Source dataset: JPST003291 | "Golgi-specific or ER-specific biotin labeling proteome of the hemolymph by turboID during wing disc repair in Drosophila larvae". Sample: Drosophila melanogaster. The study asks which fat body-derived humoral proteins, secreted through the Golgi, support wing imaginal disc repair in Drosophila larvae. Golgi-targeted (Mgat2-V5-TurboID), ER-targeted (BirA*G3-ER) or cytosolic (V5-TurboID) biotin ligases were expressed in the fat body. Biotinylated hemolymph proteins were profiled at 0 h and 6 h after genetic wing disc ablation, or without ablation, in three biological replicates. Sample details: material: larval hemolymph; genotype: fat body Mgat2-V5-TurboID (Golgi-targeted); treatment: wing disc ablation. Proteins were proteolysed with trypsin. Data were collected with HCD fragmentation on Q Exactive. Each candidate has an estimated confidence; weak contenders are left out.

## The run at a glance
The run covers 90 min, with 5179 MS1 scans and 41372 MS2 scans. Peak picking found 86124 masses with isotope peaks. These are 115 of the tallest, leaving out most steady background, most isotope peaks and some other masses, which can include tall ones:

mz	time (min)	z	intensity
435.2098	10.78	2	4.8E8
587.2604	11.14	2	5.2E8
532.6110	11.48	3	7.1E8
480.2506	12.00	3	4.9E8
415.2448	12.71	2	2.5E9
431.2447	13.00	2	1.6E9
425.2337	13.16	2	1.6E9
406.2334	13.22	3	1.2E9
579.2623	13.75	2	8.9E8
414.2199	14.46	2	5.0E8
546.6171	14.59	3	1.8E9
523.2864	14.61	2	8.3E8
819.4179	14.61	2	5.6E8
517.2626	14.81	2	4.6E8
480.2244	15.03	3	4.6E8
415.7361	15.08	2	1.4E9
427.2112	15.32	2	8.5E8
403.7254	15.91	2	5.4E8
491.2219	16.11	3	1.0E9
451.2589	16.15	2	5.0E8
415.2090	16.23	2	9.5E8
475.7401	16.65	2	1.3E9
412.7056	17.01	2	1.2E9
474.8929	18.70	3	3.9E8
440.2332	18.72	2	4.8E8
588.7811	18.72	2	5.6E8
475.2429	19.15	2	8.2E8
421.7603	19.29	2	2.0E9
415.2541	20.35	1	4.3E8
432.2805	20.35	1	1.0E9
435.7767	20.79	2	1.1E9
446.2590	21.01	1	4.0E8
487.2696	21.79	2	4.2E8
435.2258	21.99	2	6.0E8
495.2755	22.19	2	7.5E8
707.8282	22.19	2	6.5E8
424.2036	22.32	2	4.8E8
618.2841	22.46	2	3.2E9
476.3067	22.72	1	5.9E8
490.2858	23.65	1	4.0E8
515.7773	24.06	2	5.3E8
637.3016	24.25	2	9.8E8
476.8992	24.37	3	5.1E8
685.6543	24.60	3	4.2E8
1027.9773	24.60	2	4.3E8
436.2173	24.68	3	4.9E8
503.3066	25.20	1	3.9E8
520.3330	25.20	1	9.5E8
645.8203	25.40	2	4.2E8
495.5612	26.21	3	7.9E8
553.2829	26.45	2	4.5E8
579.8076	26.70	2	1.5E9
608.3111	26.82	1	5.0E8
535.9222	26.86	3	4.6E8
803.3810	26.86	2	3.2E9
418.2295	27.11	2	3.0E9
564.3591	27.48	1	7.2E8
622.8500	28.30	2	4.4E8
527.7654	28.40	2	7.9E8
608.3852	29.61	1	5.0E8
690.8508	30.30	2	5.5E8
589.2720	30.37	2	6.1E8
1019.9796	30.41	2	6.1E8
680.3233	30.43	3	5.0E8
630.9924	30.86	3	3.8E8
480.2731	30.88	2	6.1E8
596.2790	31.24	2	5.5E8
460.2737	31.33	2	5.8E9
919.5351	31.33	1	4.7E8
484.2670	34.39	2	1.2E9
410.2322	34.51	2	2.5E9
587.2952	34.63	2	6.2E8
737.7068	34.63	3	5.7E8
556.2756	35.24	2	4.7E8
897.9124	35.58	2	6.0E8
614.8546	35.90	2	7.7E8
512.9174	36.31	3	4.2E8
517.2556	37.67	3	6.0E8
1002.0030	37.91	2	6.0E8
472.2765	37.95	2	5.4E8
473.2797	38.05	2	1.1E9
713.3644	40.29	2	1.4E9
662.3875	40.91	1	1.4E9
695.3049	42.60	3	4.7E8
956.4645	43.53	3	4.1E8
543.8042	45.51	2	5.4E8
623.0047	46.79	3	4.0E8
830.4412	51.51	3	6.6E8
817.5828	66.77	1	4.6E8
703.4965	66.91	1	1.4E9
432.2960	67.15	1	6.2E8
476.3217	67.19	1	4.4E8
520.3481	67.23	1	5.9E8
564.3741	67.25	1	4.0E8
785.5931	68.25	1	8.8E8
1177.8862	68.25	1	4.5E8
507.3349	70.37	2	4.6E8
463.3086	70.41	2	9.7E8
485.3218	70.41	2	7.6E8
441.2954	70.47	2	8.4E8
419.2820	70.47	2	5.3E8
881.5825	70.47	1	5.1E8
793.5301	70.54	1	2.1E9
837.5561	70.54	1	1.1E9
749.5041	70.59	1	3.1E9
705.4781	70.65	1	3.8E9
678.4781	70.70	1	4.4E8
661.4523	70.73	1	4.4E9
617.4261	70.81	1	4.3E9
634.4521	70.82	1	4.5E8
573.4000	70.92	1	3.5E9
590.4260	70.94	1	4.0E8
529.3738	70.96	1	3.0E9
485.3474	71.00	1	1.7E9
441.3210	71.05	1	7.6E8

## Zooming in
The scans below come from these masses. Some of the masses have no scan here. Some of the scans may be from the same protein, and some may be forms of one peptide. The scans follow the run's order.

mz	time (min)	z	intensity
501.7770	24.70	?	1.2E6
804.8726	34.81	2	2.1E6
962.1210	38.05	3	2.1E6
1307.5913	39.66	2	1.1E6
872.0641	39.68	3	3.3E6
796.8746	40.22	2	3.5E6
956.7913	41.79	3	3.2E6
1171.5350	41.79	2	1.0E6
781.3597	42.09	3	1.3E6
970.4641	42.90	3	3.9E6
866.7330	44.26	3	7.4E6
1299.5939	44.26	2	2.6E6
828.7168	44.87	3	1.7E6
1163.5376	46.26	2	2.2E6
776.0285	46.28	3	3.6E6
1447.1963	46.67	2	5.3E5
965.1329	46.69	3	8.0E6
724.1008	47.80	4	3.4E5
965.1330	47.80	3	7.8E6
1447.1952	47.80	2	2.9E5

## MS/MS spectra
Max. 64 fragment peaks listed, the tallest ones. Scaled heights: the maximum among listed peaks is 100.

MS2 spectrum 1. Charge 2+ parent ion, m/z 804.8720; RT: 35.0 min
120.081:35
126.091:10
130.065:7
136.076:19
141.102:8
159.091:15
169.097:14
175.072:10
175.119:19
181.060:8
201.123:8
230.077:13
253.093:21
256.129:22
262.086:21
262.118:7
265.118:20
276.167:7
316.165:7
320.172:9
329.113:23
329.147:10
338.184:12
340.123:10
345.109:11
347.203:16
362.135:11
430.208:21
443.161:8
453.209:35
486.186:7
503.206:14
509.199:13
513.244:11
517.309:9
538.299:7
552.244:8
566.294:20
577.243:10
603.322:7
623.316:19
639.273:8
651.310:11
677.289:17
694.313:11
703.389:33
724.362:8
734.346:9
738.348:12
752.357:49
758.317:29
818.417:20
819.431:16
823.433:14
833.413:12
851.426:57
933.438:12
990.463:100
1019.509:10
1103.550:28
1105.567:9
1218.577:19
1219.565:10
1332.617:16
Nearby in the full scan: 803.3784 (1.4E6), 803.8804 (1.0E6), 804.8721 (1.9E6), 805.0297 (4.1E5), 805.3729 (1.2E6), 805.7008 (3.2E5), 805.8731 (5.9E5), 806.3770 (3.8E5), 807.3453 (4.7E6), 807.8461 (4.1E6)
Assignments:
329.113: y2+
443.161: y3+
758.317: y6+
201.123: b2+
338.184: b3+
453.209: b4+
566.294: b5+
623.316: b6+
752.357: b7+
851.426: b8+
1019.509: b10+
265.118: y2-CH4SO+
320.172: b3-H2O+
734.346: b7-H2O+
833.413: b8-H2O+
538.299: a5+
724.362: a7+
823.433: a8+
316.165: PAF internal
340.123: SHD internal
430.208: PAFN internal
577.243: PAFNM[Oxidation] internal
120.081: imm. F
136.076: imm. Y
Best match: LSHDLGEVPAFNM[Oxidation]Y
Est. probability: 99%
Source protein: Larval serum protein 2 (Lsp2, Q24388)

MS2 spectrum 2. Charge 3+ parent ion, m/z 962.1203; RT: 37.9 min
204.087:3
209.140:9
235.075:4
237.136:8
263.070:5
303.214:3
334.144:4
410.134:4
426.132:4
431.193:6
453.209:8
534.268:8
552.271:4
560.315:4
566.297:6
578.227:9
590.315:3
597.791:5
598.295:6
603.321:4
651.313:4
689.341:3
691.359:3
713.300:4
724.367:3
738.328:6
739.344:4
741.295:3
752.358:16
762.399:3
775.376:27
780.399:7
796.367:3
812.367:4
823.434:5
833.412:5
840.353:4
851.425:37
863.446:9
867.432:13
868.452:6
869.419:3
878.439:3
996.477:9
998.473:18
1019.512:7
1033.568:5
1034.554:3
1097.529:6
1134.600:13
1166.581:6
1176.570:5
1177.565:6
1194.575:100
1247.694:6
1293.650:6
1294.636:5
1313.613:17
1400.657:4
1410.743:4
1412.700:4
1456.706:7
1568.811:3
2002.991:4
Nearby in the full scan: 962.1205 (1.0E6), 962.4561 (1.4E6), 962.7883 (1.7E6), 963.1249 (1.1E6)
Against scan 1, this peptide measures about 1275.61 Da heavier. Recurring here: that scan's b4+, b5+, b7+, b8+ and b10+.
Assignments:
560.315: y5+
780.399: y7+
867.432: y8+
996.477: y9+
1097.529: y10+
1194.575: y11+
597.791: y11++
1293.650: y12+
1456.706: y13+
453.209: b4+
566.297: b5+
752.358: b7+
851.425: b8+
1019.512: b10+
1166.581: b11+
796.367: b14++
1176.570: y11-H2O+
833.412: b8-H2O+
724.367: a7+
823.434: a8+
235.075: N[Deamidated]M[Oxidation]-CO internal
263.070: N[Deamidated]M[Oxidation] internal
426.132: N[Deamidated]M[Oxidation]Y internal
431.193: PAFN[Deamidated] internal
578.227: PAFN[Deamidated]M[Oxidation] internal
741.295: PAFN[Deamidated]M[Oxidation]Y internal
598.295: y11++ M+1
1177.565: y11-H2O+ M+1
Best match: LSHDLGEVPAFN[Deamidated]M[Oxidation]YVPTESGYASNLR
Est. probability: 98%
Source protein: Larval serum protein 2 (Lsp2, Q24388)

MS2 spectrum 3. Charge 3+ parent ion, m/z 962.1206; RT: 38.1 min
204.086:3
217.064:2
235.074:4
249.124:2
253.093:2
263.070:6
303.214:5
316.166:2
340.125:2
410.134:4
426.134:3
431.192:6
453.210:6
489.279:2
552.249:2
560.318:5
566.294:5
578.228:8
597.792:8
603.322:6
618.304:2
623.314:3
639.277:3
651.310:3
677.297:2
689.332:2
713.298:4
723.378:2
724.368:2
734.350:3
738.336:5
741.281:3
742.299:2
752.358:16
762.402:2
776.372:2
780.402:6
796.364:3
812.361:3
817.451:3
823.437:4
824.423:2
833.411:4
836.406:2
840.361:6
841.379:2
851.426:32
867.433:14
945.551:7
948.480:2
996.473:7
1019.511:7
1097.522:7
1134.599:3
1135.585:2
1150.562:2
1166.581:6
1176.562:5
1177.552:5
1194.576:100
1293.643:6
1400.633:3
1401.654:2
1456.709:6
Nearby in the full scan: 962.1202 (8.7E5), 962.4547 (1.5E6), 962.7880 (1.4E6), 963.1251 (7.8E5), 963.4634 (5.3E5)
Same precursor as scan 2 and at about the same time. Recurring here: scan 2's y7+, y8+, y9+, y10+, y11+, y11++, y12+ and y13+.
Assignments:
489.279: y4+
560.318: y5+
723.378: y6+
780.402: y7+
867.433: y8+
996.473: y9+
1097.522: y10+
1194.576: y11+
597.792: y11++
1293.643: y12+
1456.709: y13+
453.210: b4+
566.294: b5+
623.314: b6+
752.358: b7+
851.426: b8+
948.480: b9+
1019.511: b10+
1166.581: b11+
796.364: b14++
1176.562: y11-H2O+
1177.552: y11-NH3+
734.350: b7-H2O+
833.411: b8-H2O+
724.368: a7+
823.437: a8+
235.074: N[Deamidated]M[Oxidation]-CO internal
253.093: HD internal
263.070: N[Deamidated]M[Oxidation] internal
316.166: PAF internal
340.125: SHD internal
426.134: N[Deamidated]M[Oxidation]Y internal
431.192: PAFN[Deamidated] internal
578.228: PAFN[Deamidated]M[Oxidation] internal
Best match: LSHDLGEVPAFN[Deamidated]M[Oxidation]YVPTESGYASNLR
Est. probability: 98%
Source protein: Larval serum protein 2 (Lsp2, Q24388)

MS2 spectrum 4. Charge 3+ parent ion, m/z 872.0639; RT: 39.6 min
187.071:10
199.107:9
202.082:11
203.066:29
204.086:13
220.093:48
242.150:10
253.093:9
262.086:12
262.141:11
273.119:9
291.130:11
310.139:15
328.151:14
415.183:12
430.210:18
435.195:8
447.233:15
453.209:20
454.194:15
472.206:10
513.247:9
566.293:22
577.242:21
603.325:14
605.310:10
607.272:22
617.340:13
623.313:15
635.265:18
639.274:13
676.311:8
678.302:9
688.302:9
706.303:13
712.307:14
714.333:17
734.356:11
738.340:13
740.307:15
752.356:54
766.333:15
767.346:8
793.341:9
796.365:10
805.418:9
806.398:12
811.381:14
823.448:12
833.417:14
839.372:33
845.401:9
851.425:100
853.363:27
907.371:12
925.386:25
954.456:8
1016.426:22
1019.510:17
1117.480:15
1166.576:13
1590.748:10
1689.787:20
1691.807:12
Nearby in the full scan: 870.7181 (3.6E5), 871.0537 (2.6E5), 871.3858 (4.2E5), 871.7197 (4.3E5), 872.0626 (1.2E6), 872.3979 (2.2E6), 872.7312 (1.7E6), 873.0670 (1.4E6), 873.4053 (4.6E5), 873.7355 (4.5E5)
Compared with scan 1, this peptide measures about 1005.44 Da heavier. Shared peaks include scan 1's b4+, b5+, b6+, b7+, b8+ and b10+.
Assignments:
220.093: y2+
291.130: y3+
454.194: y4+
925.386: y9+
453.209: b4+
566.293: b5+
623.313: b6+
752.356: b7+
851.425: b8+
1019.510: b10+
1166.576: b11+
714.333: b13++
1689.787: b15+
845.401: b15++
202.082: y2-H2O+
203.066: y2-NH3+
273.119: y3-H2O+
907.371: y9-H2O+
435.195: b4-H2O+
605.310: b6-H2O+
833.417: b8-H2O+
187.071: GE internal
199.107: PT internal
253.093: HD internal
262.086: NM[Oxidation] internal
310.139: PTE-H2O internal
328.151: PTE internal
415.183: DLGE internal
430.210: PAFN internal
472.206: PTESG internal
577.242: PAFNM[Oxidation] internal
635.265: PTESGY internal
740.307: PAFNM[Oxidation]Y internal
Best match: LSHDLGEVPAFNM[Oxidation]YVPTESGYASN
Est. probability: 99%
Source protein: Larval serum protein 2 (Lsp2, Q24388)

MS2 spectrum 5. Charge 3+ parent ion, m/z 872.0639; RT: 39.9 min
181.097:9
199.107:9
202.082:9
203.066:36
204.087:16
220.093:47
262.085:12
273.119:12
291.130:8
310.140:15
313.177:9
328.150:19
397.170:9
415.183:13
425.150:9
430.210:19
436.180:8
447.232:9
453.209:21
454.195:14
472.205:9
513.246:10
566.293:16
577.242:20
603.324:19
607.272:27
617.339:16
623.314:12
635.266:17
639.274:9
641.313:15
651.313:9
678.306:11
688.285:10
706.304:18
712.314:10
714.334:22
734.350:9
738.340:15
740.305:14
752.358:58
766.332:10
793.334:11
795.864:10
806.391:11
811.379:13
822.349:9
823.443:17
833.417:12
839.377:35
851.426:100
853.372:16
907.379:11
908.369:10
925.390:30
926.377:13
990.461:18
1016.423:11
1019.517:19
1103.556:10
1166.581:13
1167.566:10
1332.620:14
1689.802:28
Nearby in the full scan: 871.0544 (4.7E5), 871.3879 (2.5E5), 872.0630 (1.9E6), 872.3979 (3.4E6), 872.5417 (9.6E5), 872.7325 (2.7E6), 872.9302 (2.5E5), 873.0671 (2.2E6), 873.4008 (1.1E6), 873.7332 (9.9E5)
Same precursor as scan 4 and at about the same time. Recurring here: that scan's b10+, b11+, b13++, b15+, y2+, y3+, y4+ and y9+.
Assignments:
220.093: y2+
291.130: y3+
454.195: y4+
925.390: y9+
453.209: b4+
566.293: b5+
623.314: b6+
752.358: b7+
851.426: b8+
1019.517: b10+
1166.581: b11+
714.334: b13++
795.864: b14++
1689.802: b15+
202.082: y2-H2O+
203.066: y2-NH3+
273.119: y3-H2O+
436.180: y4-H2O+
907.379: y9-H2O+
908.369: y9-NH3+
734.350: b7-H2O+
833.417: b8-H2O+
181.097: PT-H2O internal
199.107: PT internal
262.085: NM[Oxidation] internal
310.140: PTE-H2O internal
328.150: PTE internal
415.183: DLGE internal
425.150: NM[Oxidation]Y internal
430.210: PAFN internal
472.205: PTESG internal
577.242: PAFNM[Oxidation] internal
635.266: PTESGY internal
740.305: PAFNM[Oxidation]Y internal
Best match: LSHDLGEVPAFNM[Oxidation]YVPTESGYASN
Est. probability: 99%
Source protein: Larval serum protein 2 (Lsp2, Q24388)

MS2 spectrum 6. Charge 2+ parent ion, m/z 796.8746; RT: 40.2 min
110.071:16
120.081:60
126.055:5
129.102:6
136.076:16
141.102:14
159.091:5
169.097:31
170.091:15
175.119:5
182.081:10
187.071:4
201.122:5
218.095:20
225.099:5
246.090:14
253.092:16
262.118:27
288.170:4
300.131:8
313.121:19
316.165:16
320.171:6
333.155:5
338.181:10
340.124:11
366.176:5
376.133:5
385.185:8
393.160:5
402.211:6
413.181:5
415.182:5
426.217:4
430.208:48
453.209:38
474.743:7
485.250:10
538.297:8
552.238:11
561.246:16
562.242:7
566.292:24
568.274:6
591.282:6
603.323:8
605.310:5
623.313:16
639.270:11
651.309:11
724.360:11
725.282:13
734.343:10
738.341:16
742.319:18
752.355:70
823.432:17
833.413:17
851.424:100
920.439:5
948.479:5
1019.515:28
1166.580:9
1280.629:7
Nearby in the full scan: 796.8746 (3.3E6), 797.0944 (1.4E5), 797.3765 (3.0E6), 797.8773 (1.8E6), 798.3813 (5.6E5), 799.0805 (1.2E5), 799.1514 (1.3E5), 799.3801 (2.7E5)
Against scan 1, the neutral mass is about 15.99 Da lighter. Shared peaks include that scan's b2+, b3+, b4+, b5+, b6+, b7+, b8+ and b10+. Moved by the same mass: scan 1's y2+ to 313.121, y6+ to 742.319.
Assignments:
182.081: y1+
313.121: y2+
742.319: y6+
201.122: b2+
338.181: b3+
453.209: b4+
566.292: b5+
623.313: b6+
752.355: b7+
851.424: b8+
426.217: b8++
948.479: b9+
474.743: b9++
1019.515: b10+
1166.580: b11+
1280.629: b12+
320.171: b3-H2O+
734.343: b7-H2O+
833.413: b8-H2O+
538.297: a5+
724.360: a7+
823.432: a8+
141.102: PA-CO internal
169.097: PA internal
187.071: GE internal
218.095: NM-CO internal
225.099: SH internal
246.090: NM internal
253.092: HD internal
262.118: FN internal
316.165: PAF internal
333.155: AFN internal
340.124: SHD internal
366.176: HDL internal
393.160: FNM internal
415.182: DLGE internal
430.208: PAFN internal
561.246: PAFNM internal
110.071: imm. H
120.081: imm. F
136.076: imm. Y
Best match: LSHDLGEVPAFNMY
Est. probability: 99%
Source protein: Larval serum protein 2 (Lsp2, Q24388)

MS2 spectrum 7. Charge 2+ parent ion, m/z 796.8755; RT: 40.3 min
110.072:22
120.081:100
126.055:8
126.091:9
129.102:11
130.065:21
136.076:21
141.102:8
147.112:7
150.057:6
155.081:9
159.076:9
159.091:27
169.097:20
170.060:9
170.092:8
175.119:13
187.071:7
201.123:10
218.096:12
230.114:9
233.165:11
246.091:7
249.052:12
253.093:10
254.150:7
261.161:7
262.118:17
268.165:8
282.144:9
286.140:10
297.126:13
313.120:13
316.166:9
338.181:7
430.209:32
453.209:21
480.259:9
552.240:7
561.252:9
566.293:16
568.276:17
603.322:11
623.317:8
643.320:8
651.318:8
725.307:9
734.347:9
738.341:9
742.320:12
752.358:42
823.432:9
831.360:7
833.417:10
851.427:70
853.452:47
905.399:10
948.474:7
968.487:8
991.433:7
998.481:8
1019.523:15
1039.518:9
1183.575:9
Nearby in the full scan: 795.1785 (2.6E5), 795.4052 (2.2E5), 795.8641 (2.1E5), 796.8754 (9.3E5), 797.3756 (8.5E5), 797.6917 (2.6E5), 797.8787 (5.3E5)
The same precursor as scan 6 and at about the same time. Recurring here: that scan's b5+, b6+, b7+, b8+, b9+, b10+, y2+ and y6+.
Assignments:
313.120: y2+
742.320: y6+
201.123: b2+
338.181: b3+
453.209: b4+
566.293: b5+
623.317: b6+
752.358: b7+
851.427: b8+
948.474: b9+
1019.523: b10+
725.307: y6-NH3+
734.347: b7-H2O+
833.417: b8-H2O+
823.432: a8+
141.102: PA-CO internal
159.076: GE-CO internal
169.097: PA internal
187.071: GE internal
218.096: NM-CO internal
246.091: NM internal
253.093: HD internal
262.118: FN internal
268.165: VPA internal
286.140: DLG internal
316.166: PAF internal
430.209: PAFN internal
561.252: PAFNM internal
110.072: imm. H
120.081: imm. F
136.076: imm. Y
Best match: LSHDLGEVPAFNMY
Est. probability: 99%
Source protein: Larval serum protein 2 (Lsp2, Q24388)

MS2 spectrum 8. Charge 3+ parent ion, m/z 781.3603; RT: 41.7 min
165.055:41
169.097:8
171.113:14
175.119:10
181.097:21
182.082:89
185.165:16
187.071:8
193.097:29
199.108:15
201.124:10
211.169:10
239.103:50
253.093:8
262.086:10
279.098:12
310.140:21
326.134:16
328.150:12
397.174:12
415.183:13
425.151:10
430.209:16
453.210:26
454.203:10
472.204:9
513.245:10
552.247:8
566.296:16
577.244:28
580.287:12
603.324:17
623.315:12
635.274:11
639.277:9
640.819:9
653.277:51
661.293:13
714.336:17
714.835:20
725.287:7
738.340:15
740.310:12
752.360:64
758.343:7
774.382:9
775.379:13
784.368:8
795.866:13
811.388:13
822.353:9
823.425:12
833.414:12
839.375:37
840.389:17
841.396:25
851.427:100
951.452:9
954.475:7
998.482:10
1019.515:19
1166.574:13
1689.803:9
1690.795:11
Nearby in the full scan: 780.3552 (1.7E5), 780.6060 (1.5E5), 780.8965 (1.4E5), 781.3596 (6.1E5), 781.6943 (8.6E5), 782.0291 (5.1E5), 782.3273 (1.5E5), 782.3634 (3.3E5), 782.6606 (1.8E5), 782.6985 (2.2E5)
Against scan 4, the neutral mass is about 272.11 Da lighter. Shared peaks include that scan's b5+, b6+, b7+, b8+, b10+, b11+, b13++ and b15+. Moved by the same mass: scan 4's y4+ to 182.082 (y1+ here), y9+ to 653.277 (y6+ here).
Assignments:
182.082: y1+
239.103: y2+
326.134: y3+
653.277: y6+
201.124: b2+
453.210: b4+
566.296: b5+
623.315: b6+
752.360: b7+
851.427: b8+
1019.515: b10+
1166.574: b11+
640.819: b12++
714.336: b13++
795.866: b14++
1689.803: b15+
635.274: y6-H2O+
833.414: b8-H2O+
169.097: PA internal
171.113: LG internal
181.097: PT-H2O internal
187.071: GE internal
199.108: PT internal
253.093: HD internal
262.086: NM[Oxidation] internal
310.140: PTE-H2O internal
328.150: PTE internal
415.183: DLGE internal
425.151: NM[Oxidation]Y internal
430.209: PAFN internal
472.204: PTESG internal
577.244: PAFNM[Oxidation] internal
740.310: PAFNM[Oxidation]Y internal
714.835: b13++ M+1
1690.795: b15+ M+1
Best match: LSHDLGEVPAFNM[Oxidation]YVPTESGY
Est. probability: 99%
Source protein: Larval serum protein 2 (Lsp2, Q24388)

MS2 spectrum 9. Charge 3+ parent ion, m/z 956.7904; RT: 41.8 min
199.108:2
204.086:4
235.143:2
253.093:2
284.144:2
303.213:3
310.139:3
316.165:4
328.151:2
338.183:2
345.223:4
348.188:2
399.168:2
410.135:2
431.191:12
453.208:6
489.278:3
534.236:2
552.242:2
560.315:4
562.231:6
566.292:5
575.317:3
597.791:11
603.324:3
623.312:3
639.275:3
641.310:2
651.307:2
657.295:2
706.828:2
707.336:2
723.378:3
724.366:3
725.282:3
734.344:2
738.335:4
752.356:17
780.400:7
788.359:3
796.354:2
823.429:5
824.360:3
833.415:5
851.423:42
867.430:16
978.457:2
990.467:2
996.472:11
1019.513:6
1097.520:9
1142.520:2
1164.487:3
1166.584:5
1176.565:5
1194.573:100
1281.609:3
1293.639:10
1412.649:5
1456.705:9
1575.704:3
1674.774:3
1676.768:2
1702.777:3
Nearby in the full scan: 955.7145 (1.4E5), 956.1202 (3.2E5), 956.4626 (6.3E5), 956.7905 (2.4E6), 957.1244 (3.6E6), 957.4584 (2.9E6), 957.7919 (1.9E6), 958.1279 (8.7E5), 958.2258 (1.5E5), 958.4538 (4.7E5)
Compared with scan 2, the neutral mass is about 15.99 Da lighter. The peaks in common include that scan's y7+, y8+, y9+, y10+, y11+, y11++, y12+ and y13+. Shifted by that mass, divided by the ion's charge: scan 2's b14++ to 788.359.
Assignments:
489.278: y4+
560.315: y5+
723.378: y6+
780.400: y7+
867.430: y8+
996.472: y9+
1097.520: y10+
1194.573: y11+
597.791: y11++
1293.639: y12+
1456.705: y13+
1702.777: y15+
338.183: b3+
453.208: b4+
566.292: b5+
623.312: b6+
752.356: b7+
851.423: b8+
1019.513: b10+
1166.584: b11+
1281.609: b12+
641.310: b12++
1412.649: b13+
706.828: b13++
1575.704: b14+
788.359: b14++
1674.774: b15+
978.457: y9-H2O+
1176.565: y11-H2O+
734.344: b7-H2O+
833.415: b8-H2O+
724.366: a7+
823.429: a8+
199.108: PT internal
253.093: HD internal
310.139: PTE-H2O internal
316.165: PAF internal
328.151: PTE internal
410.135: N[Deamidated]MY internal
431.191: PAFN[Deamidated] internal
562.231: PAFN[Deamidated]M internal
707.336: b13++ M+1
Best match: LSHDLGEVPAFN[Deamidated]MYVPTESGYASNLR
Est. probability: 99%
Source protein: Larval serum protein 2 (Lsp2, Q24388)

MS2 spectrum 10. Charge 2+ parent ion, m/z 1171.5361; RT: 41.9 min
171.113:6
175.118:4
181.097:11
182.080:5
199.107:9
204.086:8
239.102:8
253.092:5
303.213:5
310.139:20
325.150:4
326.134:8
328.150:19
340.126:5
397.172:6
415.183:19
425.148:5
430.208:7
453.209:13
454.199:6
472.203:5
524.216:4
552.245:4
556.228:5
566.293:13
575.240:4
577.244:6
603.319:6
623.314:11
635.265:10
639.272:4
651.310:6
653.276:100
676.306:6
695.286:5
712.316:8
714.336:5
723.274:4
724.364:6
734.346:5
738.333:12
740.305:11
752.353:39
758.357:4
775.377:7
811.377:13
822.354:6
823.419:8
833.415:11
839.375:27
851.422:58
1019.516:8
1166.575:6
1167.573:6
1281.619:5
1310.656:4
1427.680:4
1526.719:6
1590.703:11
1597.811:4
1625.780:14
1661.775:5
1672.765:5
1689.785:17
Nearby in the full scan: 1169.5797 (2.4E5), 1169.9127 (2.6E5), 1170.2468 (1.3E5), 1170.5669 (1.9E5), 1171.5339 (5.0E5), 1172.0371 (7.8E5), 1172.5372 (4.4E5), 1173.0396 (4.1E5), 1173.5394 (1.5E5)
The same neutral mass as scan 8, in a different charge state and at about the same time. Shared peaks include scan 8's b10+, b11+, b13++, b15+, y1+, y2+, y3+ and y6+.
Assignments:
182.080: y1+
239.102: y2+
326.134: y3+
556.228: y5+
653.276: y6+
453.209: b4+
566.293: b5+
623.314: b6+
752.353: b7+
851.422: b8+
1019.516: b10+
1166.575: b11+
1427.680: b13+
714.336: b13++
1590.703: b14+
1689.785: b15+
635.265: y6-H2O+
1526.719: y14-CH4SO+
734.346: b7-H2O+
833.415: b8-H2O+
1672.765: b15-NH3+
724.364: a7+
171.113: LG internal
181.097: PT-H2O internal
199.107: PT internal
253.092: HD internal
310.139: PTE-H2O internal
328.150: PTE internal
340.126: SHD internal
415.183: DLGE internal
425.148: NM[Oxidation]Y internal
430.208: PAFN internal
472.203: PTESG internal
524.216: NM[Oxidation]YV internal
577.244: PAFNM[Oxidation] internal
740.305: PAFNM[Oxidation]Y internal
1167.573: b11+ M+1
Best match: LSHDLGEVPAFNM[Oxidation]YVPTESGY
Est. probability: 99%
Source protein: Larval serum protein 2 (Lsp2, Q24388)

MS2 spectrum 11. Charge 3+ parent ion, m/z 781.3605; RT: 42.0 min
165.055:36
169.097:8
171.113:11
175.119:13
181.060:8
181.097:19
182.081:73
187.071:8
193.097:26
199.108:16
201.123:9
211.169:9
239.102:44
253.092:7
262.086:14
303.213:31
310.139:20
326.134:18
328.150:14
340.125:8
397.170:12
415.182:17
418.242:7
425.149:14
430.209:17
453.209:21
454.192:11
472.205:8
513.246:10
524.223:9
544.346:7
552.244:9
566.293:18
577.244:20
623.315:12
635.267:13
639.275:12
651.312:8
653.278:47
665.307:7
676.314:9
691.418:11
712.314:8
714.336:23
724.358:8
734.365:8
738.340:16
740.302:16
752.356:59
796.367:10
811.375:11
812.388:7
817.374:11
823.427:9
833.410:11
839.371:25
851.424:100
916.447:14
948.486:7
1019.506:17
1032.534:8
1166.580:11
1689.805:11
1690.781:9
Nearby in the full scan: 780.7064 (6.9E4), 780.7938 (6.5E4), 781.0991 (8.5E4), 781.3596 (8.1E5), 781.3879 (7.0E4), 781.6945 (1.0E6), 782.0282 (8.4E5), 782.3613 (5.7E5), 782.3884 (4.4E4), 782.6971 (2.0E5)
The same precursor as scan 8 and at about the same time. Shared peaks include that scan's b10+, b11+, b13++, b15+, y1+, y2+, y3+ and y6+.
Assignments:
182.081: y1+
239.102: y2+
326.134: y3+
653.278: y6+
201.123: b2+
453.209: b4+
566.293: b5+
623.315: b6+
752.356: b7+
851.424: b8+
948.486: b9+
1019.506: b10+
1166.580: b11+
714.336: b13++
1689.805: b15+
635.267: y6-H2O+
833.410: b8-H2O+
724.358: a7+
823.427: a8+
169.097: PA internal
171.113: LG internal
181.097: PT-H2O internal
187.071: GE internal
199.108: PT internal
253.092: HD internal
262.086: NM[Oxidation] internal
310.139: PTE-H2O internal
328.150: PTE internal
340.125: SHD internal
415.182: DLGE internal
425.149: NM[Oxidation]Y internal
430.209: PAFN internal
472.205: PTESG internal
577.244: PAFNM[Oxidation] internal
740.302: PAFNM[Oxidation]Y internal
Best match: LSHDLGEVPAFNM[Oxidation]YVPTESGY
Est. probability: 98%
Source protein: Larval serum protein 2 (Lsp2, Q24388)

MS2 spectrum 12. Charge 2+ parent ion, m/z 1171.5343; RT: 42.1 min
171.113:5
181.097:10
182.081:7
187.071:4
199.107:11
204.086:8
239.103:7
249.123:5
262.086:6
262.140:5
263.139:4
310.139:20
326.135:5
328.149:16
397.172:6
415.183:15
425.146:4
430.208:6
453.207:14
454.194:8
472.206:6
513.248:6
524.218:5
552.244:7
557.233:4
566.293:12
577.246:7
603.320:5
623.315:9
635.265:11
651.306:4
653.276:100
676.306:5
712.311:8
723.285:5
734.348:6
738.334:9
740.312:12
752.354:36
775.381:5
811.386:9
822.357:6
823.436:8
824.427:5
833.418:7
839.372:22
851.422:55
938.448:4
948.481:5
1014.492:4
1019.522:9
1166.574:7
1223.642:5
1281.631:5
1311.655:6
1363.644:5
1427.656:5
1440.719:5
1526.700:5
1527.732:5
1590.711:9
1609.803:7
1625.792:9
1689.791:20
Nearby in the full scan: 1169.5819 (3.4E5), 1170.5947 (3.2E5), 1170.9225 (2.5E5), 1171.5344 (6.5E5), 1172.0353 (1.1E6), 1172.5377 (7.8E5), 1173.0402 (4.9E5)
The same precursor as scan 10 and at about the same time. The peaks in common include that scan's b11+, b13+, b14+, b15+, y1+, y2+, y3+ and y6+.
Assignments:
182.081: y1+
239.103: y2+
326.135: y3+
653.276: y6+
453.207: b4+
566.293: b5+
623.315: b6+
752.354: b7+
851.422: b8+
948.481: b9+
1019.522: b10+
1166.574: b11+
1427.656: b13+
1590.711: b14+
1689.791: b15+
635.265: y6-H2O+
734.348: b7-H2O+
833.418: b8-H2O+
1625.792: b15-CH4SO+
171.113: LG internal
181.097: PT-H2O internal
187.071: GE internal
199.107: PT internal
262.086: NM[Oxidation] internal
263.139: YV internal
310.139: PTE-H2O internal
328.149: PTE internal
415.183: DLGE internal
425.146: NM[Oxidation]Y internal
430.208: PAFN internal
472.206: PTESG internal
524.218: NM[Oxidation]YV internal
577.246: PAFNM[Oxidation] internal
Best match: LSHDLGEVPAFNM[Oxidation]YVPTESGY
Est. probability: 99%
Source protein: Larval serum protein 2 (Lsp2, Q24388)

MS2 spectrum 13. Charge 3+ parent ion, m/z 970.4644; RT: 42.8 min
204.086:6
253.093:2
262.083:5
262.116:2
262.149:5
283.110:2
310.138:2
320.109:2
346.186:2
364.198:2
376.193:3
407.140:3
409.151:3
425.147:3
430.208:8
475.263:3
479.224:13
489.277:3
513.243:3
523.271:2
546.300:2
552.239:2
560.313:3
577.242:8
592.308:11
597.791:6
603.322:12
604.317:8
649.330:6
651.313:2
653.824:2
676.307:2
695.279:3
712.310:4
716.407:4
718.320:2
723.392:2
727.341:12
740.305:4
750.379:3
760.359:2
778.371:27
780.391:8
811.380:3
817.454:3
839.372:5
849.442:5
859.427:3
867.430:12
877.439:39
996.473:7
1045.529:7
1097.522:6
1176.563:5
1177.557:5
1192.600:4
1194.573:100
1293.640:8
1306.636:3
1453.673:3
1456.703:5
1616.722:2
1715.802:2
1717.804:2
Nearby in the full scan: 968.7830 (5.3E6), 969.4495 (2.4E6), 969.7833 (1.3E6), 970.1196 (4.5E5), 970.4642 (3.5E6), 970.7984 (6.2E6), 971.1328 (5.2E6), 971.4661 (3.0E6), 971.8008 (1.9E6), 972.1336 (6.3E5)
Relative to scan 3, the neutral mass is about 25.03 Da heavier. Recurring here: that scan's y7+, y8+, y9+, y10+, y11+, y11++, y12+ and y13+.
Assignments:
489.277: y4+
560.313: y5+
780.391: y7+
867.430: y8+
996.473: y9+
1097.522: y10+
1194.573: y11+
597.791: y11++
1293.640: y12+
1456.703: y13+
364.198: b3+
479.224: b4+
592.308: b5+
649.330: b6+
778.371: b7+
877.439: b8+
1045.529: b10+
523.271: b10++
1192.600: b11+
1306.636: b12+
653.824: b12++
1453.673: b13+
727.341: b13++
1715.802: b15+
1176.563: y11-H2O+
1177.557: y11-NH3+
346.186: b3-H2O+
760.359: b7-H2O+
859.427: b8-H2O+
750.379: a7+
849.442: a8+
253.093: HD internal
262.083: NM[Oxidation] internal
262.116: FN internal
409.151: FNM[Oxidation] internal
425.147: NM[Oxidation]Y internal
430.208: PAFN internal
577.242: PAFNM[Oxidation] internal
740.305: PAFNM[Oxidation]Y internal
Best match: [Delta:H(2)C(2)]-LSHDLGEVPAFNM[Oxidation]YVPTESGYASNLR
Est. probability: 85%
Other possibilities: something unlisted, probability 15%
Source protein: Larval serum protein 2 (Lsp2, Q24388)

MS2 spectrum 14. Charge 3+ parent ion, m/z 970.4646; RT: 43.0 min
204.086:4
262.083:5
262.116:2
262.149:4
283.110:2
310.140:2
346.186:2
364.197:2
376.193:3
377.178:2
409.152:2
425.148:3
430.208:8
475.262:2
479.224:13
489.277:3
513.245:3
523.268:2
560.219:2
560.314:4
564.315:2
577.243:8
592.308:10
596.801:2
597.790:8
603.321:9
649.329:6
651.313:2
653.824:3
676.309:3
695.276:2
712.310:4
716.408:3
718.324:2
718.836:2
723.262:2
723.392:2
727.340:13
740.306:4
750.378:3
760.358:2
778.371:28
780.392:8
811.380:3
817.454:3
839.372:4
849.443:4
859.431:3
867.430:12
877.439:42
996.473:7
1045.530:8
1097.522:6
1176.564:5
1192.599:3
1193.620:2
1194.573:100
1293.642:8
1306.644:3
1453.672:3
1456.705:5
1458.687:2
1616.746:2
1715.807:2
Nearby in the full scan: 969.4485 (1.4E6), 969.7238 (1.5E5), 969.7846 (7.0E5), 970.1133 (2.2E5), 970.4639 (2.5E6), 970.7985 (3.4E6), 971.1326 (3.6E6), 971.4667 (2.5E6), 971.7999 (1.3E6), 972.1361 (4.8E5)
Same precursor as scan 13 and at about the same time. The peaks in common include that scan's y7+, y8+, y9+, y10+, y11+, y11++, y12+ and y13+.
Assignments:
489.277: y4+
560.314: y5+
780.392: y7+
867.430: y8+
996.473: y9+
1097.522: y10+
1194.573: y11+
597.790: y11++
1293.642: y12+
1456.705: y13+
364.197: b3+
479.224: b4+
592.308: b5+
649.329: b6+
778.371: b7+
877.439: b8+
1045.530: b10+
523.268: b10++
1192.599: b11+
596.801: b11++
1306.644: b12+
653.824: b12++
1453.672: b13+
727.340: b13++
1616.746: b14+
1715.807: b15+
1176.564: y11-H2O+
346.186: b3-H2O+
760.358: b7-H2O+
859.431: b8-H2O+
564.315: a5+
750.378: a7+
849.443: a8+
262.083: NM[Oxidation] internal
262.116: FN internal
409.152: FNM[Oxidation] internal
425.148: NM[Oxidation]Y internal
430.208: PAFN internal
577.243: PAFNM[Oxidation] internal
740.306: PAFNM[Oxidation]Y internal
Best match: [Delta:H(2)C(2)]-LSHDLGEVPAFNM[Oxidation]YVPTESGYASNLR
Est. probability: 85%
Other possibilities: something unlisted, probability 15%
Source protein: Larval serum protein 2 (Lsp2, Q24388)

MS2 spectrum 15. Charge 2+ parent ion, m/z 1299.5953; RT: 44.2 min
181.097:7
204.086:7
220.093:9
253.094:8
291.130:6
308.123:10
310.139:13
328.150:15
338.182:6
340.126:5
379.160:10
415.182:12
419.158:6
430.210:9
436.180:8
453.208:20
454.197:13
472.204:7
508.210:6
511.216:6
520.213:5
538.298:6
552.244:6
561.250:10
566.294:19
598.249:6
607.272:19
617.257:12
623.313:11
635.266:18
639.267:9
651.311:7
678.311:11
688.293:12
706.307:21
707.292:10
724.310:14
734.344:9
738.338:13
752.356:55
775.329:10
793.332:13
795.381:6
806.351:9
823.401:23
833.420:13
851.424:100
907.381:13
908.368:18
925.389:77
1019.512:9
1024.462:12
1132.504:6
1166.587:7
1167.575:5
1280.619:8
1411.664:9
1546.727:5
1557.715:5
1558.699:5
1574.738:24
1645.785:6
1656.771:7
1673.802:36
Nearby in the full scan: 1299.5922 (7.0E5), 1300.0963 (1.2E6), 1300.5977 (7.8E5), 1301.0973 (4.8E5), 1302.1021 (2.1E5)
Against scan 4, this peptide measures about 15.99 Da lighter. The peaks in common include that scan's b7+, b8+, b10+, b11+, y2+, y3+, y4+ and y9+. Moved by the same mass: that scan's b15+ to 1673.802.
Assignments:
220.093: y2+
291.130: y3+
454.197: y4+
511.216: y5+
598.249: y6+
925.389: y9+
1024.462: y10+
338.182: b3+
453.208: b4+
566.294: b5+
623.313: b6+
752.356: b7+
851.424: b8+
1019.512: b10+
1166.587: b11+
1280.619: b12+
1411.664: b13+
1574.738: b14+
1673.802: b15+
436.180: y4-H2O+
907.381: y9-H2O+
908.368: y9-NH3+
734.344: b7-H2O+
833.420: b8-H2O+
1557.715: b14-NH3+
1656.771: b15-NH3+
538.298: a5+
1546.727: a14+
253.094: HD internal
308.123: SGY internal
310.139: PTE-H2O internal
328.150: PTE internal
340.126: SHD internal
379.160: SGYA internal
415.182: DLGE internal
430.210: PAFN internal
472.204: PTESG internal
561.250: PAFNM internal
635.266: PTESGY internal
724.310: PAFNMY internal
Best match: LSHDLGEVPAFNMYVPTESGYASN
Est. probability: 99%
Source protein: Larval serum protein 2 (Lsp2, Q24388)

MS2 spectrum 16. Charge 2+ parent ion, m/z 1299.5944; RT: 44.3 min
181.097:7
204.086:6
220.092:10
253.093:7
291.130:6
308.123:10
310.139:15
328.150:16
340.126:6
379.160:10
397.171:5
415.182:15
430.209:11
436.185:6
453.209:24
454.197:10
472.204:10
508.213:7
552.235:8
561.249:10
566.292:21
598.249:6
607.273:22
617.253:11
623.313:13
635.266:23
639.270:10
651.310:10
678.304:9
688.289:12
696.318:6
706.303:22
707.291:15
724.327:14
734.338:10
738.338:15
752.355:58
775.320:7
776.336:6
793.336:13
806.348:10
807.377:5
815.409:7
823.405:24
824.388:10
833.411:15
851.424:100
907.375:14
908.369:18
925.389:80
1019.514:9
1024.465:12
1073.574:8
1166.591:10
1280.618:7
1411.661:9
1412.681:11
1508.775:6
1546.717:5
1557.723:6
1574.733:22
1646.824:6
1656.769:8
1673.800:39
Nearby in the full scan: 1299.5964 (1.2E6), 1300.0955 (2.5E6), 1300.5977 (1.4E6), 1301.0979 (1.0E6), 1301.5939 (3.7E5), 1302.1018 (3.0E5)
Same precursor as scan 15 and at about the same time. Recurring here: that scan's b14+, b15+, y2+, y3+, y4+, y6+, y9+ and y10+.
Assignments:
220.092: y2+
291.130: y3+
454.197: y4+
598.249: y6+
925.389: y9+
1024.465: y10+
453.209: b4+
566.292: b5+
623.313: b6+
752.355: b7+
851.424: b8+
1019.514: b10+
1166.591: b11+
1280.618: b12+
1411.661: b13+
1574.733: b14+
1673.800: b15+
436.185: y4-H2O+
907.375: y9-H2O+
908.369: y9-NH3+
734.338: b7-H2O+
833.411: b8-H2O+
1656.769: b15-NH3+
253.093: HD internal
308.123: SGY internal
310.139: PTE-H2O internal
328.150: PTE internal
340.126: SHD internal
379.160: SGYA internal
415.182: DLGE internal
430.209: PAFN internal
472.204: PTESG internal
561.249: PAFNM internal
635.266: PTESGY internal
Best match: LSHDLGEVPAFNMYVPTESGYASN
Est. probability: 99%
Source protein: Larval serum protein 2 (Lsp2, Q24388)

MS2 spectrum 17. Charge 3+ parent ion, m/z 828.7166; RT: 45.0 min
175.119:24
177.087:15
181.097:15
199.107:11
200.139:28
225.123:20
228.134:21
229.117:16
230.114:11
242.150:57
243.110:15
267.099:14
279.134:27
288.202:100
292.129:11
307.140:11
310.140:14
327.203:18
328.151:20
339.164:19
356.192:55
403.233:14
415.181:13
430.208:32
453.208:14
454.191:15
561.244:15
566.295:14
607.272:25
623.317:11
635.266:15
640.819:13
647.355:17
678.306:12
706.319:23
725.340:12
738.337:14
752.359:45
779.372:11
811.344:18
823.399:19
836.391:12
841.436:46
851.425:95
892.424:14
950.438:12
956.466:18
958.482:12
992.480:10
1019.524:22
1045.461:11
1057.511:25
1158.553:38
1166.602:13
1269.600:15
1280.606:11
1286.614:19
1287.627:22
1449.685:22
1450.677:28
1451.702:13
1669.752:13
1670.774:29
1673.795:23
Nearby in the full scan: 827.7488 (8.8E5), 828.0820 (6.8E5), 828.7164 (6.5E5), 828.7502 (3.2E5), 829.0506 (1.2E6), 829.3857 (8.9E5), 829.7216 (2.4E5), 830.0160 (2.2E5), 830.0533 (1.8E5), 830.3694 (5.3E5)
Compared with scan 16, the neutral mass is about 114.05 Da lighter. The peaks in common include scan 16's b5+, b6+, b7+, b8+, b10+, b11+, b12+ and b15+. Moved by the same mass: that scan's y3+ to 177.087 (y2+ here), y9+ to 811.344 (y8+ here).
Assignments:
177.087: y2+
811.344: y8+
453.208: b4+
566.295: b5+
623.317: b6+
752.359: b7+
851.425: b8+
1019.524: b10+
1166.602: b11+
1280.606: b12+
640.819: b12++
1673.795: b15+
992.480: b18-NH3++
292.129: GYA internal
310.140: PTE-H2O internal
328.151: PTE internal
415.181: DLGE internal
430.208: PAFN internal
635.266: PTESGY internal
Best match: LSHDLGEVPAFNMYVPTESGYAS
Est. probability: 90%
Source protein: Larval serum protein 2 (Lsp2, Q24388)

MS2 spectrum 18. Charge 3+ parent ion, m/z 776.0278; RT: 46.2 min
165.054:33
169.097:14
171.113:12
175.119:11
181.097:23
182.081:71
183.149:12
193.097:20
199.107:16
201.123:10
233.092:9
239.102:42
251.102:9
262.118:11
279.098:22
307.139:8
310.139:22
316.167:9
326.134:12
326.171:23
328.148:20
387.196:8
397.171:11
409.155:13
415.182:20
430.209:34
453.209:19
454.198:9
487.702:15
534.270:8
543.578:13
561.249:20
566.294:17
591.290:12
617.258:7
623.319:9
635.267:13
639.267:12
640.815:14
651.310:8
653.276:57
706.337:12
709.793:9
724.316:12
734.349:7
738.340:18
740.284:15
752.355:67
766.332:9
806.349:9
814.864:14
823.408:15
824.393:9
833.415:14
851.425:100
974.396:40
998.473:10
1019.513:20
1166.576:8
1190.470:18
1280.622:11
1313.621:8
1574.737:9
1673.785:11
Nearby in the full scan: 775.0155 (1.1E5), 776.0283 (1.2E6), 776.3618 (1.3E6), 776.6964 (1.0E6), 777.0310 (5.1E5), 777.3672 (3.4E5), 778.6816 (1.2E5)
Against scan 12, the neutral mass is about 15.99 Da lighter. Shared peaks include that scan's b7+, b8+, b10+, b11+, y1+, y2+, y3+ and y6+. Shifted by that mass: scan 12's b14+ to 1574.737, b15+ to 1673.785.
Assignments:
182.081: y1+
239.102: y2+
326.134: y3+
653.276: y6+
201.123: b2+
453.209: b4+
566.294: b5+
623.319: b6+
752.355: b7+
851.425: b8+
1019.513: b10+
1166.576: b11+
1280.622: b12+
640.815: b12++
706.337: b13++
1574.737: b14+
1673.785: b15+
635.267: y6-H2O+
734.349: b7-H2O+
833.415: b8-H2O+
169.097: PA internal
171.113: LG internal
181.097: PT-H2O internal
199.107: PT internal
262.118: FN internal
310.139: PTE-H2O internal
316.167: PAF internal
326.171: EVP internal
328.148: PTE internal
409.155: NMY internal
415.182: DLGE internal
430.209: PAFN internal
561.249: PAFNM internal
724.316: PAFNMY internal
Best match: LSHDLGEVPAFNMYVPTESGY
Est. probability: 99%
Source protein: Larval serum protein 2 (Lsp2, Q24388)

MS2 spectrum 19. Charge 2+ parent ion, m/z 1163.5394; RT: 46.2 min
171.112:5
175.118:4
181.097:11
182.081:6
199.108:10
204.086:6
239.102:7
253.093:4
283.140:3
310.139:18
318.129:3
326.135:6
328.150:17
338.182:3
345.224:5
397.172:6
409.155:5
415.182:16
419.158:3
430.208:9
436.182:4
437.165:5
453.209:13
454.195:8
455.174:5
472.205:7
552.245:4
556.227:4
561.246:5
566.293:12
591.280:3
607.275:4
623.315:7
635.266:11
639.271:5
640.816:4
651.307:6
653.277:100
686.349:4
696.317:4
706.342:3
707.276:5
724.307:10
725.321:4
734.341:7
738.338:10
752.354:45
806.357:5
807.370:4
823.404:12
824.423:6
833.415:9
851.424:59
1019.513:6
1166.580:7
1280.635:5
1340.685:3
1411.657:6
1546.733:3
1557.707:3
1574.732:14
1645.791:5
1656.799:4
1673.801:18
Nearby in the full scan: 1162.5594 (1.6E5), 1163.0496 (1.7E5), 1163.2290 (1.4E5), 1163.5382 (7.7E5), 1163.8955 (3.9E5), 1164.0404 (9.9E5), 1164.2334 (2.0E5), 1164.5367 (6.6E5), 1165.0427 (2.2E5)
The same neutral mass as scan 18, at another charge and at about the same time. Recurring here: that scan's b12++, b13++, b14+, b15+, y1+, y2+, y3+ and y6+.
Assignments:
182.081: y1+
239.102: y2+
326.135: y3+
455.174: y4+
556.227: y5+
653.277: y6+
338.182: b3+
453.209: b4+
566.293: b5+
623.315: b6+
752.354: b7+
851.424: b8+
1019.513: b10+
1166.580: b11+
1280.635: b12+
640.816: b12++
1411.657: b13+
706.342: b13++
1574.732: b14+
1673.801: b15+
437.165: y4-H2O+
635.266: y6-H2O+
734.341: b7-H2O+
833.415: b8-H2O+
1557.707: b14-NH3+
1546.733: a14+
171.112: LG internal
181.097: PT-H2O internal
199.108: PT internal
253.093: HD internal
310.139: PTE-H2O internal
318.129: TES internal
328.150: PTE internal
409.155: NMY internal
415.182: DLGE internal
430.208: PAFN internal
472.205: PTESG internal
561.246: PAFNM internal
724.307: PAFNMY internal
Best match: LSHDLGEVPAFNMYVPTESGY
Est. probability: 99%
Source protein: Larval serum protein 2 (Lsp2, Q24388)

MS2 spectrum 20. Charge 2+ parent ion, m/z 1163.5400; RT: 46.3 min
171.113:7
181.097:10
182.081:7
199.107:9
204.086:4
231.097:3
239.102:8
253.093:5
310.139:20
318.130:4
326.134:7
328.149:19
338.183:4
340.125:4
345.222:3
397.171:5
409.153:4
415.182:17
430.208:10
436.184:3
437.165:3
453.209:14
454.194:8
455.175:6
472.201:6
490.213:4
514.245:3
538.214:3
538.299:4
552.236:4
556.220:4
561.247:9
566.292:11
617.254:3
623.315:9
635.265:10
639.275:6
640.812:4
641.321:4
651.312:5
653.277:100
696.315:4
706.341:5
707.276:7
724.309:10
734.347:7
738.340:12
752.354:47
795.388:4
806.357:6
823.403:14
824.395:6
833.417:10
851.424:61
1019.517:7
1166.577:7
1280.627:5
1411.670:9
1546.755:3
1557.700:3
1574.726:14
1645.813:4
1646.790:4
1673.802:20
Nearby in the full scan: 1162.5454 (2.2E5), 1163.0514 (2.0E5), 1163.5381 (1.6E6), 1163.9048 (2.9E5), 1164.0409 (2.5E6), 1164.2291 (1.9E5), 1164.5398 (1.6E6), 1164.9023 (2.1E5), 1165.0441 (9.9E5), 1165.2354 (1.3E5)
The same precursor as scan 19 and at about the same time. Recurring here: scan 19's b14+, b15+, y1+, y2+, y3+, y4+, y5+ and y6+.
Assignments:
182.081: y1+
239.102: y2+
326.134: y3+
455.175: y4+
556.220: y5+
653.277: y6+
338.183: b3+
453.209: b4+
566.292: b5+
623.315: b6+
752.354: b7+
851.424: b8+
1019.517: b10+
1166.577: b11+
1280.627: b12+
640.812: b12++
1411.670: b13+
706.341: b13++
1574.726: b14+
1673.802: b15+
437.165: y4-H2O+
538.214: y5-H2O+
635.265: y6-H2O+
734.347: b7-H2O+
833.417: b8-H2O+
1557.700: b14-NH3+
538.299: a5+
1645.813: a15+
171.113: LG internal
181.097: PT-H2O internal
199.107: PT internal
231.097: TE internal
253.093: HD internal
310.139: PTE-H2O internal
318.130: TES internal
328.149: PTE internal
340.125: SHD internal
409.153: NMY internal
415.182: DLGE internal
430.208: PAFN internal
472.201: PTESG internal
561.247: PAFNM internal
724.309: PAFNMY internal
Best match: LSHDLGEVPAFNMYVPTESGY
Est. probability: 99%
Source protein: Larval serum protein 2 (Lsp2, Q24388)

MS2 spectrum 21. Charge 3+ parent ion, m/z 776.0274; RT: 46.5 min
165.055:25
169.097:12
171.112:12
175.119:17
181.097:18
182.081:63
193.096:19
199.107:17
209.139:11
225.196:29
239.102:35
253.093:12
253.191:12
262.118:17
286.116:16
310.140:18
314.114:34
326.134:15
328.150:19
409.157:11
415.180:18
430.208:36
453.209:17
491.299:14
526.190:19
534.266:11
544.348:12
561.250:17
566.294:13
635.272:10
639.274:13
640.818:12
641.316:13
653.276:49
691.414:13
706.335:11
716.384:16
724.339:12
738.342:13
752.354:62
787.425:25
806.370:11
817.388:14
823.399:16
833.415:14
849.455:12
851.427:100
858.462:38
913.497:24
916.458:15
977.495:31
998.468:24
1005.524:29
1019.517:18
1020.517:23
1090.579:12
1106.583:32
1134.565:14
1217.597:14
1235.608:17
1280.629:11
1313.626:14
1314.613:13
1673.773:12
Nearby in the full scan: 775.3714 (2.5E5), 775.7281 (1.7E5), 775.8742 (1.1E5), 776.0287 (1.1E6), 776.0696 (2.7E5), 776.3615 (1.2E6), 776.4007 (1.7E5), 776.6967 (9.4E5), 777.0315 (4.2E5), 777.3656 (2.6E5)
The same precursor as scan 18 and at about the same time. Shared peaks include scan 18's b12+, b12++, b13++, b15+, y1+, y2+, y3+ and y6+.
Assignments:
182.081: y1+
239.102: y2+
326.134: y3+
653.276: y6+
453.209: b4+
566.294: b5+
752.354: b7+
851.427: b8+
1019.517: b10+
1280.629: b12+
640.818: b12++
706.335: b13++
1673.773: b15+
635.272: y6-H2O+
833.415: b8-H2O+
310.140: PTE-H2O internal
328.150: PTE internal
409.157: NMY internal
415.180: DLGE internal
430.208: PAFN internal
561.250: PAFNM internal
641.316: b12++ M+1
Best match: LSHDLGEVPAFNMYVPTESGY
Est. probability: 98%
Source protein: Larval serum protein 2 (Lsp2, Q24388)

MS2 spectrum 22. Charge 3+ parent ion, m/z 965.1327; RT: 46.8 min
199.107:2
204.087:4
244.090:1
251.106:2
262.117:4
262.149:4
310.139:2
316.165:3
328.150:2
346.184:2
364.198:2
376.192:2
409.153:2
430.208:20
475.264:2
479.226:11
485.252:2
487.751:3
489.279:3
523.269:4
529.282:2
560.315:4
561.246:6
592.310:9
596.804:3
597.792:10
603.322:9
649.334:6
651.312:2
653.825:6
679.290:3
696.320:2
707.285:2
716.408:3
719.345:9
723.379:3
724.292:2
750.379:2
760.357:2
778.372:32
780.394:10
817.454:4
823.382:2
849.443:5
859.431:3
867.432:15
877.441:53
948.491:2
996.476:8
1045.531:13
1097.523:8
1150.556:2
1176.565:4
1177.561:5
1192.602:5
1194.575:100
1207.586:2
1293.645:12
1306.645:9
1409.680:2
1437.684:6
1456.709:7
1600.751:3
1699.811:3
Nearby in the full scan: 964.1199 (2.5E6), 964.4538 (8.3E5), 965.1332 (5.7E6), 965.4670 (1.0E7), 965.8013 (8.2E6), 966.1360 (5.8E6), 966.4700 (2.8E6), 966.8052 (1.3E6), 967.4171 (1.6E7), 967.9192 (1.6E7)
Relative to scan 13, the neutral mass is about 16.00 Da lighter. The peaks in common include that scan's y7+, y8+, y9+, y10+, y11+, y11++, y12+ and y13+. Moved by the same mass, divided by the ion's charge: that scan's b13+ to 1437.684, b13++ to 719.345, b15+ to 1699.811.
Assignments:
489.279: y4+
560.315: y5+
723.379: y6+
780.394: y7+
867.432: y8+
996.476: y9+
1097.523: y10+
1194.575: y11+
597.792: y11++
1293.645: y12+
1456.709: y13+
364.198: b3+
479.226: b4+
592.310: b5+
649.334: b6+
778.372: b7+
877.441: b8+
487.751: b9++
1045.531: b10+
523.269: b10++
1192.602: b11+
596.804: b11++
1306.645: b12+
653.825: b12++
1437.684: b13+
719.345: b13++
1600.751: b14+
1699.811: b15+
1176.565: y11-H2O+
346.184: b3-H2O+
316.165: b6-H2O++
760.357: b7-H2O+
859.431: b8-H2O+
750.379: a7+
849.443: a8+
1409.680: a13+
199.107: PT internal
262.117: FN internal
310.139: PTE-H2O internal
328.150: PTE internal
409.153: NMY internal
430.208: PAFN internal
561.246: PAFNM internal
1177.561: y11-H2O+ M+1
Best match: [Delta:H(2)C(2)]-LSHDLGEVPAFNMYVPTESGYASNLR
Est. probability: 85%
Other possibilities: something unlisted, probability 15%
Source protein: Larval serum protein 2 (Lsp2, Q24388)

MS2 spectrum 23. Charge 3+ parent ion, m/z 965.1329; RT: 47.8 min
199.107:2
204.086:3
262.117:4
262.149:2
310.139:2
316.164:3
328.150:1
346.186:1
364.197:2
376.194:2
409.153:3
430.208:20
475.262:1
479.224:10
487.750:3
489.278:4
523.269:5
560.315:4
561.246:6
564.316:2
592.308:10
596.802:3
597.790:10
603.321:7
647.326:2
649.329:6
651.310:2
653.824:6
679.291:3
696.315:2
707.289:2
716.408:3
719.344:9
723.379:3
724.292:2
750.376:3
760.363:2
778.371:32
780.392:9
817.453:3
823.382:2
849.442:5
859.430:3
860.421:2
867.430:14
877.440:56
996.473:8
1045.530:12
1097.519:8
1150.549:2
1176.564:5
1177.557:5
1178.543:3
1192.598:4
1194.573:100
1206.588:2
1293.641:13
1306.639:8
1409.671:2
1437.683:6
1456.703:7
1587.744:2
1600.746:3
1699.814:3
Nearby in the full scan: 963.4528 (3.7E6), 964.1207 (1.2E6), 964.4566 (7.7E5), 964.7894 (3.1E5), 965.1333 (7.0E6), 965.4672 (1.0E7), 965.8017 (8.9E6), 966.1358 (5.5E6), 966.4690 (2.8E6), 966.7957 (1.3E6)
The same precursor as scan 22. The peaks in common include scan 22's y7+, y8+, y9+, y10+, y11+, y11++, y12+ and y13+.
Assignments:
489.278: y4+
560.315: y5+
723.379: y6+
780.392: y7+
867.430: y8+
996.473: y9+
1097.519: y10+
1194.573: y11+
597.790: y11++
1293.641: y12+
647.326: y12++
1456.703: y13+
1587.744: y14+
364.197: b3+
479.224: b4+
592.308: b5+
649.329: b6+
778.371: b7+
877.440: b8+
487.750: b9++
1045.530: b10+
523.269: b10++
1192.598: b11+
596.802: b11++
1306.639: b12+
653.824: b12++
1437.683: b13+
719.344: b13++
1600.746: b14+
1699.814: b15+
1176.564: y11-H2O+
1177.557: y11-NH3+
346.186: b3-H2O+
316.164: b6-H2O++
760.363: b7-H2O+
859.430: b8-H2O+
564.316: a5+
750.376: a7+
849.442: a8+
199.107: PT internal
262.117: FN internal
310.139: PTE-H2O internal
328.150: PTE internal
409.153: NMY internal
430.208: PAFN internal
561.246: PAFNM internal
Best match: [Delta:H(2)C(2)]-LSHDLGEVPAFNMYVPTESGYASNLR
Est. probability: 85%
Other possibilities: something unlisted, probability 15%
Source protein: Larval serum protein 2 (Lsp2, Q24388)

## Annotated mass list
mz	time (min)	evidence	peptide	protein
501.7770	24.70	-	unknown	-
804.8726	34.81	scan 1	LSHDLGEVPAFNM[Oxidation]Y	Lsp2
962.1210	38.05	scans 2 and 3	LSHDLGEVPAFN[Deamidated]M[Oxidation]YVPTESGYASNLR	Lsp2
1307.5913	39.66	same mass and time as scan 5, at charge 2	LSHDLGEVPAFNM[Oxidation]YVPTESGYASN	Lsp2
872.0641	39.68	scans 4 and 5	LSHDLGEVPAFNM[Oxidation]YVPTESGYASN	Lsp2
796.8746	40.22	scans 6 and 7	LSHDLGEVPAFNMY	Lsp2
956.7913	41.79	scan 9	LSHDLGEVPAFN[Deamidated]MYVPTESGYASNLR	Lsp2
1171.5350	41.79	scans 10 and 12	LSHDLGEVPAFNM[Oxidation]YVPTESGY	Lsp2
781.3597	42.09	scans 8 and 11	LSHDLGEVPAFNM[Oxidation]YVPTESGY	Lsp2
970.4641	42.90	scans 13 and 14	[Delta:H(2)C(2)]-LSHDLGEVPAFNM[Oxidation]YVPTESGYASNLR	Lsp2
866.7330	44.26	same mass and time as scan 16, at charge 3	LSHDLGEVPAFNMYVPTESGYASN	Lsp2
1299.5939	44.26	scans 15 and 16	LSHDLGEVPAFNMYVPTESGYASN	Lsp2
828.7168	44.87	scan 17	LSHDLGEVPAFNMYVPTESGYAS	Lsp2
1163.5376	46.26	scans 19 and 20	LSHDLGEVPAFNMYVPTESGY	Lsp2
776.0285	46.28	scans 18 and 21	LSHDLGEVPAFNMYVPTESGY	Lsp2
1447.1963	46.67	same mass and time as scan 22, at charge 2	[Delta:H(2)C(2)]-LSHDLGEVPAFNMYVPTESGYASNLR	Lsp2
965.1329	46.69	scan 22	[Delta:H(2)C(2)]-LSHDLGEVPAFNMYVPTESGYASNLR	Lsp2
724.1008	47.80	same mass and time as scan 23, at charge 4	[Delta:H(2)C(2)]-LSHDLGEVPAFNMYVPTESGYASNLR	Lsp2
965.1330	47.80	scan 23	[Delta:H(2)C(2)]-LSHDLGEVPAFNMYVPTESGYASNLR	Lsp2
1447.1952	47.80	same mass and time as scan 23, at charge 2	[Delta:H(2)C(2)]-LSHDLGEVPAFNMYVPTESGYASNLR	Lsp2

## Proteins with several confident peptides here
- Scans 1, 2, 3, 4, 5, 6, 7, 8, 9, 10, 11, 12, 13, 14, 15, 16, 17, 18, 19, 20, 21, 22 and 23: 5 peptides of Larval serum protein 2 (Lsp2, Q24388). These scans cover residues 275-300 of its 701 residues.